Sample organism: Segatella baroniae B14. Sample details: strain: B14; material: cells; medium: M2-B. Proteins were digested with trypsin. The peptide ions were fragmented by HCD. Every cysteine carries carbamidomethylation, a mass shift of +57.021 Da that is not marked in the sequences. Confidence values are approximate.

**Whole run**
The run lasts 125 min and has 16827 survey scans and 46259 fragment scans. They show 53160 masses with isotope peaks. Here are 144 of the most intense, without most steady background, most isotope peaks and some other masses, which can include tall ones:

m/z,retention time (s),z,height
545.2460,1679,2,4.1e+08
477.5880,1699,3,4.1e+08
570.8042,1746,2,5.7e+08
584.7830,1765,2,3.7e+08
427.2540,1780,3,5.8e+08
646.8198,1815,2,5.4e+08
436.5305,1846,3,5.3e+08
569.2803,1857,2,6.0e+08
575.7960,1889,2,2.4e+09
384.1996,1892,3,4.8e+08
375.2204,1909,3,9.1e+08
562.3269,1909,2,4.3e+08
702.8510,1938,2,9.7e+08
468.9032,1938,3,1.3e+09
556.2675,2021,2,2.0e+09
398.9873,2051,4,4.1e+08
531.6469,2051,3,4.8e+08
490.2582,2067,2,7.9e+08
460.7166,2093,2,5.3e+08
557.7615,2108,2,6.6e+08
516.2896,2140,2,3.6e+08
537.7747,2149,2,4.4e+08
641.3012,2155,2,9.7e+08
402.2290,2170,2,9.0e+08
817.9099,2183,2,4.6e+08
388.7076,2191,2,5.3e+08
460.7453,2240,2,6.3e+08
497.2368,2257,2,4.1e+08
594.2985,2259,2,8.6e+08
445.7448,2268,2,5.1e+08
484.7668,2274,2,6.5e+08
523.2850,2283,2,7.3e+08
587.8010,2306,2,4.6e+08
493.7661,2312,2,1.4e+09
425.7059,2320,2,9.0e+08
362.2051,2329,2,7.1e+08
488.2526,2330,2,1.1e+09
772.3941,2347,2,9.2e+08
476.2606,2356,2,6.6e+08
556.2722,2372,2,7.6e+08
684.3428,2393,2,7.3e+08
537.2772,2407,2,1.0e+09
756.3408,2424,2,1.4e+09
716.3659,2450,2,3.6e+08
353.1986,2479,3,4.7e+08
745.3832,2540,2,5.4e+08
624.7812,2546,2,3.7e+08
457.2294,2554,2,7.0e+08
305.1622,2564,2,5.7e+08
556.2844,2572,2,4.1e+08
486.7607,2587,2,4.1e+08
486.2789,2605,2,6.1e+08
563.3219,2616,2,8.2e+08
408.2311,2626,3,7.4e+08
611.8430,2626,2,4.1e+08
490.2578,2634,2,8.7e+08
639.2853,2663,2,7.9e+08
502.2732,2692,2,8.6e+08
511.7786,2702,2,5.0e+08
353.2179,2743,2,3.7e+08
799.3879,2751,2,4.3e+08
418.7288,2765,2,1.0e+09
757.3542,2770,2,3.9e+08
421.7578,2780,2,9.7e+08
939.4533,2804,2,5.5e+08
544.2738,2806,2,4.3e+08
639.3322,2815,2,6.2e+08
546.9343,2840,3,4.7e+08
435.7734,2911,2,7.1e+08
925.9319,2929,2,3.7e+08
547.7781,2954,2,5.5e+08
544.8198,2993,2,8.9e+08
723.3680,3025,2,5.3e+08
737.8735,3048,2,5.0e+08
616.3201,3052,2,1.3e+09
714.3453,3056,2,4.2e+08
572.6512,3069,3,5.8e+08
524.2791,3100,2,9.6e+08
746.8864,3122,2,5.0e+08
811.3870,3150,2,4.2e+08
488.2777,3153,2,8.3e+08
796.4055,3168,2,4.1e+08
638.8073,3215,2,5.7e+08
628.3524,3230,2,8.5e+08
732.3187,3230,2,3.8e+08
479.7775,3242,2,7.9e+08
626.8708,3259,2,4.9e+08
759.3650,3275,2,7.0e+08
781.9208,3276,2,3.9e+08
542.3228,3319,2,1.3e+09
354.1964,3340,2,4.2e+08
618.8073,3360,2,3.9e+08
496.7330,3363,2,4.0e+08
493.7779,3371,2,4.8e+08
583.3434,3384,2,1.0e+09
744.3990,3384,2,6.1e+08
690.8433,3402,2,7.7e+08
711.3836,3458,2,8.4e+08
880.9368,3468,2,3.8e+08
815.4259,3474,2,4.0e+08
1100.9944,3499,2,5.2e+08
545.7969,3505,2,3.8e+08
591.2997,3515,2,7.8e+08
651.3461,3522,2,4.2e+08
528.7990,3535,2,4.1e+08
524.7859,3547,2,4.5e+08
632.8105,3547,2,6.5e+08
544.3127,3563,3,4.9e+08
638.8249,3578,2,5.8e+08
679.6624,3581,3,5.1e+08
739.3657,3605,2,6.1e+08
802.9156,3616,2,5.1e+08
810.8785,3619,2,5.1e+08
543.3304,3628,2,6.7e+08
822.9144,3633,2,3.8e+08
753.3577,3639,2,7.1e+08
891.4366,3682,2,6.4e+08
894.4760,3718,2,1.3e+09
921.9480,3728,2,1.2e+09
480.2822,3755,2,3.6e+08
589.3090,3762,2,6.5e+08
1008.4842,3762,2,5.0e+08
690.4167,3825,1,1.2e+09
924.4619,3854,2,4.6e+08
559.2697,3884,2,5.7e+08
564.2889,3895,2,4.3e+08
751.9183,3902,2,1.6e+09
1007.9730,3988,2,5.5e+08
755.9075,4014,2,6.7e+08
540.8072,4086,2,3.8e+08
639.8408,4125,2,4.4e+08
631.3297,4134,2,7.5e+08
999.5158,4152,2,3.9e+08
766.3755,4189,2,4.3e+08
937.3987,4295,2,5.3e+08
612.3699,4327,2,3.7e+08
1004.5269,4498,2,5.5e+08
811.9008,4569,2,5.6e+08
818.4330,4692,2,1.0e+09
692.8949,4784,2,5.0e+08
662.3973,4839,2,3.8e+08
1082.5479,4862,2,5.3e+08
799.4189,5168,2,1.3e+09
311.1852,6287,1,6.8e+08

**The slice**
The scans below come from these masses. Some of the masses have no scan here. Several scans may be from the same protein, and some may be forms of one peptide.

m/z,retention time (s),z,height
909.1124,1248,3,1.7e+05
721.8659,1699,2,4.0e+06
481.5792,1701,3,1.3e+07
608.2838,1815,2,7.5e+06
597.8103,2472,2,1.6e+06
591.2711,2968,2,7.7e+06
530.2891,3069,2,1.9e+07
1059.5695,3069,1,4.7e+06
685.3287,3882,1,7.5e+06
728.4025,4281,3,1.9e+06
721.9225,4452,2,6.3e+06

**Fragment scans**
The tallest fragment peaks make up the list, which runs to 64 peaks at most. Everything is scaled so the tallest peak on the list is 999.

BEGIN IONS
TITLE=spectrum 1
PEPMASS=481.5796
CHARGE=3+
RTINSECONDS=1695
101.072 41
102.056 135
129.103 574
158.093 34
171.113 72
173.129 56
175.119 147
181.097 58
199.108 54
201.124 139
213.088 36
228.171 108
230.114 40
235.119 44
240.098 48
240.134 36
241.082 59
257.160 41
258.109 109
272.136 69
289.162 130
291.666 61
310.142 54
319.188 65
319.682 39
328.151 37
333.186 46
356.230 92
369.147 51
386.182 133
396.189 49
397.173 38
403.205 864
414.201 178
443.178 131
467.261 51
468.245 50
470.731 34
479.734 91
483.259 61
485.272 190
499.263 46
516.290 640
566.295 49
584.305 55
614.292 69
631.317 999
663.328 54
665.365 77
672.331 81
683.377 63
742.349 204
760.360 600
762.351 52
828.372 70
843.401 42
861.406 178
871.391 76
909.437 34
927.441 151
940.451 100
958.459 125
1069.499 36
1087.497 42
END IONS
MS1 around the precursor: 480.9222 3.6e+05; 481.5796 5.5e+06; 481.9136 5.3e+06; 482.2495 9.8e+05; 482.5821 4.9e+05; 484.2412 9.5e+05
Marked peaks: immonium Q = 101.07, immonium E = 102.06, y1-NH3 = 158.09, internal PT-CO = 171.11, y1 = 175.12, internal PT-H2O = 181.10, internal PT = 199.11, b2 = 228.17, internal QE-CO = 230.11, internal QE-H2O = 240.10, internal KQ = 257.16, internal QE = 258.11, y2-NH3 = 272.14, y2 = 289.16, b5++ = 291.67, internal EPT-H2O = 310.14, internal EPT = 328.15, b6-H2O++ = 333.19, b3 = 356.23, y3-NH3 = 386.18, y3 = 403.21, internal PTED = 443.18, b4-H2O = 467.26, b4-NH3 = 468.25, y8-H2O++ = 470.73, y8++ = 479.73, internal KQEP = 483.26, b4 = 485.27, y4-NH3 = 499.26, y4 = 516.29, y5-NH3 = 614.29, y5 = 631.32, y11-H2O++ = 663.33, b6-H2O = 665.37, y11++ = 672.33, b6 = 683.38, y6-H2O = 742.35, y6 = 760.36, y7-H2O = 843.40, y7 = 861.41, b8-H2O = 909.44, b8 = 927.44, y8-H2O = 940.45, y8 = 958.46, y9-H2O = 1069.50, y9 = 1087.50
Leading candidate: VKQEPTEDINNR (near certain, 99%)
Protein: Uncharacterized protein (PBR_2486, D8DZC6, Segatella baroniae)

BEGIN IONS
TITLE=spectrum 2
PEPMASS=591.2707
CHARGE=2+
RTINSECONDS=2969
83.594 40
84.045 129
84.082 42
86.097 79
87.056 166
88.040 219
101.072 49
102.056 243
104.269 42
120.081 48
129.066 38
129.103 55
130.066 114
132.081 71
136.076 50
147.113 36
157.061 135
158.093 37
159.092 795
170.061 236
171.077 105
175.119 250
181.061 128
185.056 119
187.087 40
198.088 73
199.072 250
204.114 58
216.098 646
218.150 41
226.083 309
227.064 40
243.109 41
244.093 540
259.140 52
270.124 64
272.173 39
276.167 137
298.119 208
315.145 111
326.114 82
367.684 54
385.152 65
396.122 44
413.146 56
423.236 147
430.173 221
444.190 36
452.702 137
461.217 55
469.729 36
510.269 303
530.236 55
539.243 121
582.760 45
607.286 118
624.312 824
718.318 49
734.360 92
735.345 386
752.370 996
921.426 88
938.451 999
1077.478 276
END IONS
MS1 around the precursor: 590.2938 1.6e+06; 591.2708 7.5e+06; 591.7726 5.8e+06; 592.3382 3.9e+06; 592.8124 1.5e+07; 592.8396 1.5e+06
Marked peaks: immonium E-H2O = 84.05, a1 = 87.06, immonium Q = 101.07, immonium E = 102.06, immonium F = 120.08, y1-NH3 = 158.09, immonium W = 159.09, y1 = 175.12, a2 = 216.10, b2-H2O = 226.08, b2-NH3 = 227.06, internal QN = 243.11, b2 = 244.09, y2-NH3 = 259.14, y2 = 276.17, internal WQ = 315.15, y6-H2O++ = 367.68, b3-NH3 = 413.15, y3 = 423.24, b3 = 430.17, internal EWQ = 444.19, y7-NH3++ = 461.22, y7++ = 469.73, y4 = 510.27, prec-NH3++ = 582.76, y5-NH3 = 607.29, y5 = 624.31, y6-H2O = 734.36, y6-NH3 = 735.35, y6 = 752.37, y7-NH3 = 921.43, y7 = 938.45
Leading candidate: NEWQNSFTR (near certain, 99%)
Protein: Uncharacterized protein (PBR_2486, D8DZC6, Segatella baroniae)

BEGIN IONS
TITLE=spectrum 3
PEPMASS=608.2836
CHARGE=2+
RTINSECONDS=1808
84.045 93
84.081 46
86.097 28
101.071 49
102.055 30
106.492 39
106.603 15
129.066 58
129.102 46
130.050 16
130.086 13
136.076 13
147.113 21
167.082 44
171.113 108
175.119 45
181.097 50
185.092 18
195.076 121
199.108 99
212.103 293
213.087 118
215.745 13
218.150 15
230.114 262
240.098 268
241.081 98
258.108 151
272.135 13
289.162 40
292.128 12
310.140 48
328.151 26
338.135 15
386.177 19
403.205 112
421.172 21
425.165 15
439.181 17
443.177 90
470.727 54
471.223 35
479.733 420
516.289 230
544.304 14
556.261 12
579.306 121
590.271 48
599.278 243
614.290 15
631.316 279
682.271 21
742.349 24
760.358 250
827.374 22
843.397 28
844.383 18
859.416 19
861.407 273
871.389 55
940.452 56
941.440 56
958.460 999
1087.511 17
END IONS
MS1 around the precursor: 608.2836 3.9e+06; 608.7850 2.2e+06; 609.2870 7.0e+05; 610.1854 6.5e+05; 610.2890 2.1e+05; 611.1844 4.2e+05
Compared with scan 1, the neutral mass is about 227.16 Da lighter. The peaks in common include scan 1's y3, y4, y5, y6, y7, y8, y8++ and y9. Moved by the same mass: that scan's b4 to 258.11 (b2 here).
Marked peaks: immonium E-H2O = 84.05, immonium L/I = 86.10, a1 = 101.07, immonium E = 102.06, internal PT-CO = 171.11, y1 = 175.12, internal PT-H2O = 181.10, internal PT = 199.11, a2 = 230.11, b2-H2O = 240.10, b2-NH3 = 241.08, b2 = 258.11, y2-NH3 = 272.14, y2 = 289.16, internal EPT-H2O = 310.14, internal EPT = 328.15, b3-NH3 = 338.14, y3-NH3 = 386.18, y3 = 403.21, b4-NH3 = 439.18, internal PTED = 443.18, y8-H2O++ = 470.73, y8-NH3++ = 471.22, y8++ = 479.73, y4 = 516.29, internal PTEDI = 556.26, prec-H2O++ = 599.28, y5-NH3 = 614.29, y5 = 631.32, b6-H2O = 682.27, y6-H2O = 742.35, y6 = 760.36, y7-H2O = 843.40, y7-NH3 = 844.38, y7 = 861.41, y8-H2O = 940.45, y8-NH3 = 941.44, y8 = 958.46, y9 = 1087.51
Leading candidate: QEPTEDINNR (near certain, 99%)
Protein: Uncharacterized protein (PBR_2486, D8DZC6, Segatella baroniae)

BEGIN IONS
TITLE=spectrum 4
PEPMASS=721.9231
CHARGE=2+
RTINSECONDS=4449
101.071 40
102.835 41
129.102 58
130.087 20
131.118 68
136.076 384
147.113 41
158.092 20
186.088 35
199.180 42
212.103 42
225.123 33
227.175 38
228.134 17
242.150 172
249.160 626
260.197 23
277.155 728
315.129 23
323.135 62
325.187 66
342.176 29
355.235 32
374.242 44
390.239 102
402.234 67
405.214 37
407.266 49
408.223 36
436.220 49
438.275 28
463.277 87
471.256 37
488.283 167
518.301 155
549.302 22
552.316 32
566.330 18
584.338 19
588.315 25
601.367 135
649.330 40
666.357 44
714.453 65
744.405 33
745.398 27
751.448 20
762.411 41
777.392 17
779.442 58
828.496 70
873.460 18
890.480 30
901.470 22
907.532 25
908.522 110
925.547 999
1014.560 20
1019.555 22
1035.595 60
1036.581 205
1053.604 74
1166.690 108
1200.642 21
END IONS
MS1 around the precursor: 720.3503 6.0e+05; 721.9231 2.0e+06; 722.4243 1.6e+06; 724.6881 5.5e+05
Marked peaks: immonium Q = 101.07, y1-H2O = 129.10, y1-NH3 = 130.09, immonium Y = 136.08, y1 = 147.11, internal LI-CO = 199.18, internal PN = 212.10, internal LI = 227.18, internal NL = 228.13, internal IQ = 242.15, a2 = 249.16, y2 = 260.20, b2 = 277.16, internal PNL = 325.19, internal LNN = 342.18, internal LIQ = 355.24, y3 = 374.24, b3 = 390.24, y8++ = 463.28, y4-NH3 = 471.26, y4 = 488.28, b4 = 518.30, internal PNLLN = 552.32, y5-NH3 = 584.34, y5 = 601.37, internal PNLLNN = 666.36, y6 = 714.45, y7 = 828.50, y8-NH3 = 908.52, y8 = 925.55, y9-NH3 = 1036.58, y9 = 1053.60, y10 = 1166.69
Leading candidate: YLIQPNLLNNLK (near certain, 99%)
Protein: Uncharacterized protein (PBR_2486, D8DZC6, Segatella baroniae)

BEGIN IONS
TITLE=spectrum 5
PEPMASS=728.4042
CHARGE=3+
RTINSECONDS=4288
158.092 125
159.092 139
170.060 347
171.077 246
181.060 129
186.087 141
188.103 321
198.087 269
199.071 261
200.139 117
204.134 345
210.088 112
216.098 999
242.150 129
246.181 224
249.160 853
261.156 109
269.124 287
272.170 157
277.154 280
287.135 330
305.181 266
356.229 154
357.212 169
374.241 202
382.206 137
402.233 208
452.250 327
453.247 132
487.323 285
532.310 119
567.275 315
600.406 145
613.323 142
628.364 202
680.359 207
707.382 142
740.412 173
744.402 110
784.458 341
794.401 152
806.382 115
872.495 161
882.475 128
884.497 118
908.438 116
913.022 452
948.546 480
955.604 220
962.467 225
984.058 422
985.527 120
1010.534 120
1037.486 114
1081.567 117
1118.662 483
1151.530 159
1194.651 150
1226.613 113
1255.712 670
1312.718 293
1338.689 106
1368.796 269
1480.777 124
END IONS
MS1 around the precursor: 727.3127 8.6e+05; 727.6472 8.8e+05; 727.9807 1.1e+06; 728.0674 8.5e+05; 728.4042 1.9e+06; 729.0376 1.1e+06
Marked peaks: a2 = 188.10, b2-H2O = 198.09, b2-NH3 = 199.07, b2 = 216.10, internal QL = 242.15, y2 = 246.18, b3-H2O = 269.12, b3 = 287.14, y3-H2O = 356.23, y3-NH3 = 357.21, y3 = 374.24, y4 = 487.32, y5 = 600.41, y10++ = 628.36, y12-NH3++ = 740.41, y13++ = 784.46, y15++ = 884.50, y16++ = 913.02, y17++ = 948.55, y8 = 955.60, y18++ = 984.06, y9 = 1118.66, y10 = 1255.71, y11 = 1368.80
Leading candidate: NTAAGSIAQLHYQNLLLQVK via the M+1 peak (near certain, 99%)
Protein: Uncharacterized protein (PBR_2486, D8DZC6, Segatella baroniae)

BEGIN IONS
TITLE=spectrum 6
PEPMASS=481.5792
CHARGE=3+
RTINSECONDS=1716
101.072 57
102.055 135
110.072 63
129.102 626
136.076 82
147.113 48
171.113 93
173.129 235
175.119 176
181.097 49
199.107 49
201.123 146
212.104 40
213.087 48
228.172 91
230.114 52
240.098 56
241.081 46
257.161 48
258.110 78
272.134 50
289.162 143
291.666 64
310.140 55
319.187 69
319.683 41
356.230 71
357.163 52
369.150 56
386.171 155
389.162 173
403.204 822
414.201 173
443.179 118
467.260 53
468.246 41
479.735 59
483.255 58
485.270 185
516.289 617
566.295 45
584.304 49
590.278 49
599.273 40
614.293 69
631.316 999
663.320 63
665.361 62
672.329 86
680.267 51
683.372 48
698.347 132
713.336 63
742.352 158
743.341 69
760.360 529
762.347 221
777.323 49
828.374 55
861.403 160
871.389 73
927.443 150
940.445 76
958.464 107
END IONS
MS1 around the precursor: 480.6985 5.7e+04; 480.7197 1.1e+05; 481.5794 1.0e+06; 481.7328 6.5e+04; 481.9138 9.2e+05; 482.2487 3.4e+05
The same precursor as scan 1 and at about the same time. The peaks in common include that scan's y3, y4, y5, y6, y7, y8, y8++ and y11++.
Marked peaks: immonium Q = 101.07, immonium E = 102.06, internal PT-CO = 171.11, y1 = 175.12, internal PT-H2O = 181.10, internal PT = 199.11, b2 = 228.17, internal QE-CO = 230.11, internal QE-H2O = 240.10, internal KQ = 257.16, internal QE = 258.11, y2-NH3 = 272.13, y2 = 289.16, b5++ = 291.67, b3 = 356.23, y3 = 403.20, internal PTED = 443.18, b4-H2O = 467.26, b4-NH3 = 468.25, y8++ = 479.74, internal KQEP = 483.26, b4 = 485.27, y4 = 516.29, y10-H2O++ = 599.27, y5-NH3 = 614.29, y5 = 631.32, y11-H2O++ = 663.32, b6-H2O = 665.36, y11++ = 672.33, b6 = 683.37, y6-H2O = 742.35, y6 = 760.36, y7 = 861.40, b8 = 927.44, y8-H2O = 940.45, y8 = 958.46
Leading candidate: VKQEPTEDINNR (near certain, 99%)
Protein: Uncharacterized protein (PBR_2486, D8DZC6, Segatella baroniae)

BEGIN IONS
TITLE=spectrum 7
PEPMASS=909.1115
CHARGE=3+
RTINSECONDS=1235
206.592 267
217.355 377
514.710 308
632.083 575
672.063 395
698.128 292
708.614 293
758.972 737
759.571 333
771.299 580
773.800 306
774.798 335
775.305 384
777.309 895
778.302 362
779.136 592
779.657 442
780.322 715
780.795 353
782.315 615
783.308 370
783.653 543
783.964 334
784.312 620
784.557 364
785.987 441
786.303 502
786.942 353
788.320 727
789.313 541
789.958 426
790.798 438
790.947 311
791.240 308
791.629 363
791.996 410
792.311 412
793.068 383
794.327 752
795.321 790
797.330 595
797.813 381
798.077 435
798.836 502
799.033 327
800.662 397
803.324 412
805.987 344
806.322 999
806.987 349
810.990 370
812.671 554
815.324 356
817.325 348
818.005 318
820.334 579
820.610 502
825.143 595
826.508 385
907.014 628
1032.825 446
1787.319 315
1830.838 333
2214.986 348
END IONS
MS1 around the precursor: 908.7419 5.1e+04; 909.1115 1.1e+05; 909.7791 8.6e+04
Marked peaks: -
Leading candidate: unidentified

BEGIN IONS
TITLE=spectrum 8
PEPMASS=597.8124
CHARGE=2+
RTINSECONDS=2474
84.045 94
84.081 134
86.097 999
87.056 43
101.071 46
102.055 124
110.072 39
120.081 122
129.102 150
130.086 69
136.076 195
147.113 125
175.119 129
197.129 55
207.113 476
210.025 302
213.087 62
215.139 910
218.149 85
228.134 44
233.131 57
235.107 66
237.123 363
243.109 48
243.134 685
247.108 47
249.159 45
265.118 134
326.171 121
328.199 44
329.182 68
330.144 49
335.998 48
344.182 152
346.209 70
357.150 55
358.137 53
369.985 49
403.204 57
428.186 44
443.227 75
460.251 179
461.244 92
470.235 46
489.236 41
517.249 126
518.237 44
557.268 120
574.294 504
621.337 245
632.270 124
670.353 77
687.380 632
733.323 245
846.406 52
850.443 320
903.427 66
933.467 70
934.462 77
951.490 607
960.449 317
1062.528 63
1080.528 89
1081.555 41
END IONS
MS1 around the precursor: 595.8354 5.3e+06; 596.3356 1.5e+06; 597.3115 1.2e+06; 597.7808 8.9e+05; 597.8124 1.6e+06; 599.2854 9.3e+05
Marked peaks: immonium E-H2O = 84.05, immonium K-NH3 = 84.08, immonium L/I = 86.10, immonium N = 87.06, immonium Q = 101.07, immonium E = 102.06, y1-H2O = 129.10, y1-NH3 = 130.09, immonium Y = 136.08, y1 = 147.11, a2 = 215.14, y2 = 218.15, internal LN = 228.13, internal TY-CO = 237.12, internal NQ = 243.11, b2 = 243.13, internal TY-H2O = 247.11, internal TY = 265.12, b3-H2O = 326.17, y3-H2O = 328.20, y3-NH3 = 329.18, b3 = 344.18, y3 = 346.21, internal NNQ = 357.15, internal NNQA = 428.19, y4-NH3 = 443.23, y4 = 460.25, internal LNNQ = 470.24, b4-H2O = 489.24, y5-NH3 = 557.27, y5 = 574.29, y6-NH3 = 670.35, y6 = 687.38, y7 = 850.44, y8-NH3 = 934.46, y8 = 951.49, y9-H2O = 1062.53, y9 = 1080.53
Leading candidate: LETYLNNQAK via the M+1 peak (near certain, 99%)
Protein: Uncharacterized protein (PBR_2486, D8DZC6, Segatella baroniae)

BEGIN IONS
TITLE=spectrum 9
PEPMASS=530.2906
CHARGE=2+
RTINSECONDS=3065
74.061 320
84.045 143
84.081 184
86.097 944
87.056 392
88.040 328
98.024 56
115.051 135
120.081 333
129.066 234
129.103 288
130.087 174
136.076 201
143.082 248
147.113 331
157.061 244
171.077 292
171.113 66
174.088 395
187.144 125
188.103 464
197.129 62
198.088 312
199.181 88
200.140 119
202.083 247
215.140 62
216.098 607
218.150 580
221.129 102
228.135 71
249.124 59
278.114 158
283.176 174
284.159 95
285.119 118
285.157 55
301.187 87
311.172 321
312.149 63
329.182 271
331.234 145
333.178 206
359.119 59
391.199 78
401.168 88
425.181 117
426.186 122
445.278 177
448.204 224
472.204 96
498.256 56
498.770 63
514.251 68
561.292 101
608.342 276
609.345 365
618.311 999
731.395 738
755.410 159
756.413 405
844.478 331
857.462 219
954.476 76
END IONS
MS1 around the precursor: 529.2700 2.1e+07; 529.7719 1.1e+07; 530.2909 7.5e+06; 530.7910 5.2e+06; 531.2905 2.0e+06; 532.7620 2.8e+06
Marked peaks: immonium T = 74.06, immonium K-NH3 = 84.08, immonium L/I = 86.10, a1 = 87.06, immonium D = 88.04, y1-H2O = 129.10, y1-NH3 = 130.09, y1 = 147.11, internal IG = 171.11, internal TL-CO = 187.14, a2 = 188.10, internal TL-H2O = 197.13, b2-H2O = 198.09, y2-H2O = 200.14, internal TL = 215.14, b2 = 216.10, y2 = 218.15, a3 = 301.19, b3-H2O = 311.17, b3 = 329.18, y3 = 333.18, internal GIDD = 401.17, y4 = 448.20, y5 = 561.29, y6 = 618.31, y7 = 731.40, y8 = 844.48
Leading candidate: NTLIGIDDAK (very likely, 90%)
Protein: Uncharacterized protein (PBR_2486, D8DZC6, Segatella baroniae)
Further peaks fit a co-eluting peptide: NSTFYNLAK, 2+, precursor 529.27. Ions: b2 = 202.08, y3 = 331.23, y4 = 445.28, y5 = 608.34, y6 = 755.41

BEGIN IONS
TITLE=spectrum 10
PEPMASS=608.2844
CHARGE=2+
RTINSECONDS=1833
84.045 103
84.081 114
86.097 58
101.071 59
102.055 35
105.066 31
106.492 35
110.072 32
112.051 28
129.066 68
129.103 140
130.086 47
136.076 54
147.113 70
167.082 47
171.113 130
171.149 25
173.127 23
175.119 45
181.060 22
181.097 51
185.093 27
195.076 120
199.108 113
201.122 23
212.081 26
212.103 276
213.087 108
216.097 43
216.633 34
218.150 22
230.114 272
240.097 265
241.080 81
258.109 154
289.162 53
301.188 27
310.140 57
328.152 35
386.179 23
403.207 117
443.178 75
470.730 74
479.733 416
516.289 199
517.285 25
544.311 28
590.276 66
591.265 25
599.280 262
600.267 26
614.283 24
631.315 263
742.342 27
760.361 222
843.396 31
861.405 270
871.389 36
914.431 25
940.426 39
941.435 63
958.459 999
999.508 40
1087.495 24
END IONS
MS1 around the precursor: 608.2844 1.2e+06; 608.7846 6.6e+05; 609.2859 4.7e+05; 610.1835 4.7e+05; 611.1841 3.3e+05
Same precursor as scan 3 and at about the same time. The peaks in common include that scan's y3, y4, y5, y6, y7, y8, y8++ and y9.
Marked peaks: immonium E-H2O = 84.05, immonium L/I = 86.10, a1 = 101.07, immonium E = 102.06, internal PT-CO = 171.11, y1 = 175.12, internal PT-H2O = 181.10, internal PT = 199.11, a2 = 230.11, b2-H2O = 240.10, b2-NH3 = 241.08, b2 = 258.11, y2 = 289.16, internal EPT-H2O = 310.14, internal EPT = 328.15, y3-NH3 = 386.18, y3 = 403.21, internal PTED = 443.18, y8-H2O++ = 470.73, y8++ = 479.73, y4 = 516.29, prec-H2O++ = 599.28, y5-NH3 = 614.28, y5 = 631.32, y6-H2O = 742.34, y6 = 760.36, y7-H2O = 843.40, y7 = 861.41, y8-NH3 = 941.44, y8 = 958.46, y9 = 1087.50
Leading candidate: QEPTEDINNR (near certain, 99%)
Protein: Uncharacterized protein (PBR_2486, D8DZC6, Segatella baroniae)

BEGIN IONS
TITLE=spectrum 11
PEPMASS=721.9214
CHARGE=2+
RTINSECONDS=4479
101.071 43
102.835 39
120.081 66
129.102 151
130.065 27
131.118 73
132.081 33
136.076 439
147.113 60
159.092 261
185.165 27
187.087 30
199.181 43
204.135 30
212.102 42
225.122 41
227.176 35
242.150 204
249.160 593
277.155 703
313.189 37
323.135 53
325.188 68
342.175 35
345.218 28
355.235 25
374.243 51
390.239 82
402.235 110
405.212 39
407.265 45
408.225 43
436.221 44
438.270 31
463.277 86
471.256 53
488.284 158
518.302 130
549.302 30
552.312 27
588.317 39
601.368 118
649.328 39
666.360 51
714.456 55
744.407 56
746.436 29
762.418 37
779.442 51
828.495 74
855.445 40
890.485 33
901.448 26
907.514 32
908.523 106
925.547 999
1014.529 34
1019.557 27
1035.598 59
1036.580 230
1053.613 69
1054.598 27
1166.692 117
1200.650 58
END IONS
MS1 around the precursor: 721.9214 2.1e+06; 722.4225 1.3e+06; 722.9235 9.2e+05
Same precursor as scan 4. The peaks in common include scan 4's y4, y5, y6, y7, y8, y8++, y9 and y10.
Marked peaks: immonium Q = 101.07, y1-H2O = 129.10, immonium Y = 136.08, y1 = 147.11, internal LI-CO = 199.18, internal PN = 212.10, internal LI = 227.18, internal IQ = 242.15, a2 = 249.16, b2 = 277.16, internal PNL = 325.19, internal LNN = 342.18, internal LIQ = 355.24, y3 = 374.24, b3 = 390.24, internal PNLL = 438.27, y8++ = 463.28, y4-NH3 = 471.26, y4 = 488.28, b4 = 518.30, internal PNLLN = 552.31, y5 = 601.37, internal PNLLNN = 666.36, y6 = 714.46, y7 = 828.50, y8-NH3 = 908.52, y8 = 925.55, y9-NH3 = 1036.58, y9 = 1053.61, y10 = 1166.69
Leading candidate: YLIQPNLLNNLK (near certain, 99%)
Protein: Uncharacterized protein (PBR_2486, D8DZC6, Segatella baroniae)

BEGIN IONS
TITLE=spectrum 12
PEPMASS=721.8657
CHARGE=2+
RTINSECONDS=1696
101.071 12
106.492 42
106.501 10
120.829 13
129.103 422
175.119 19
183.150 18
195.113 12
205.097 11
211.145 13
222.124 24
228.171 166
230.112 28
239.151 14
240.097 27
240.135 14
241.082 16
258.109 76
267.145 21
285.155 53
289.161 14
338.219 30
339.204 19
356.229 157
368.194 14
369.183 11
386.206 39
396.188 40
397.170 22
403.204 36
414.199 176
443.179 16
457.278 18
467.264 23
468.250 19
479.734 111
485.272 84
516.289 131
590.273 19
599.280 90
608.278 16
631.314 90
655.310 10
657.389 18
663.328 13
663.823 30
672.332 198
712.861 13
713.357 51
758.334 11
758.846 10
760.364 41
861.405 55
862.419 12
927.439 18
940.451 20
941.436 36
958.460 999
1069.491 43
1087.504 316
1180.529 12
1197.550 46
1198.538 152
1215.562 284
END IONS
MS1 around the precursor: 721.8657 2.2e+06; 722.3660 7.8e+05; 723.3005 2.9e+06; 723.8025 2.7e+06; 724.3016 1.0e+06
The same neutral mass as scan 1, in a different charge state and at about the same time. Recurring here: scan 1's y4, y5, y6, y7, y8, y8++, y9 and y11++.
Marked peaks: immonium Q = 101.07, y1 = 175.12, b2-NH3 = 211.15, b2 = 228.17, internal QE-CO = 230.11, internal QE-H2O = 240.10, internal QE = 258.11, y2 = 289.16, b3-H2O = 338.22, b3-NH3 = 339.20, b3 = 356.23, internal KQE-H2O = 368.19, internal KQE = 386.21, y3 = 403.20, internal PTED = 443.18, a4 = 457.28, b4-H2O = 467.26, b4-NH3 = 468.25, y8++ = 479.73, b4 = 485.27, y4 = 516.29, y10-H2O++ = 599.28, y10++ = 608.28, y5 = 631.31, y11-H2O++ = 663.33, y11-NH3++ = 663.82, y11++ = 672.33, prec-H2O++ = 712.86, prec-NH3++ = 713.36, y6 = 760.36, y7 = 861.41, b8 = 927.44, y8-H2O = 940.45, y8-NH3 = 941.44, y8 = 958.46, y9-H2O = 1069.49, y9 = 1087.50, y10-H2O = 1197.55, y10-NH3 = 1198.54, y10 = 1215.56
Leading candidate: VKQEPTEDINNR (near certain, 99%)
Protein: Uncharacterized protein (PBR_2486, D8DZC6, Segatella baroniae)

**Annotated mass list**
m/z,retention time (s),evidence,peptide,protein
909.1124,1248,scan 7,unknown,-
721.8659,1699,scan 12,VKQEPTEDINNR,Uncharacterized protein (D8DZC6)
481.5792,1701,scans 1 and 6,VKQEPTEDINNR,Uncharacterized protein (D8DZC6)
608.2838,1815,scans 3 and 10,QEPTEDINNR,Uncharacterized protein (D8DZC6)
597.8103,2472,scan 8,LETYLNNQAK via the M+1 peak,Uncharacterized protein (D8DZC6)
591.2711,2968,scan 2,NEWQNSFTR,Uncharacterized protein (D8DZC6)
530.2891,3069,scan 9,NTLIGIDDAK,Uncharacterized protein (D8DZC6)
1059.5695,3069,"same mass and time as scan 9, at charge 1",NTLIGIDDAK,Uncharacterized protein (D8DZC6)
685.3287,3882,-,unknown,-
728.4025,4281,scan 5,NTAAGSIAQLHYQNLLLQVK via the M+1 peak,Uncharacterized protein (D8DZC6)
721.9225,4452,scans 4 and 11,YLIQPNLLNNLK,Uncharacterized protein (D8DZC6)

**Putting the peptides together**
- Scans 1, 2, 3, 4, 5, 6, 8, 9, 10, 11 and 12: 7 peptides of Uncharacterized protein (PBR_2486, D8DZC6, Segatella baroniae). These scans cover residues 688-699, 706-717, 743-751, 763-772 and 795-824 of its 835 residues.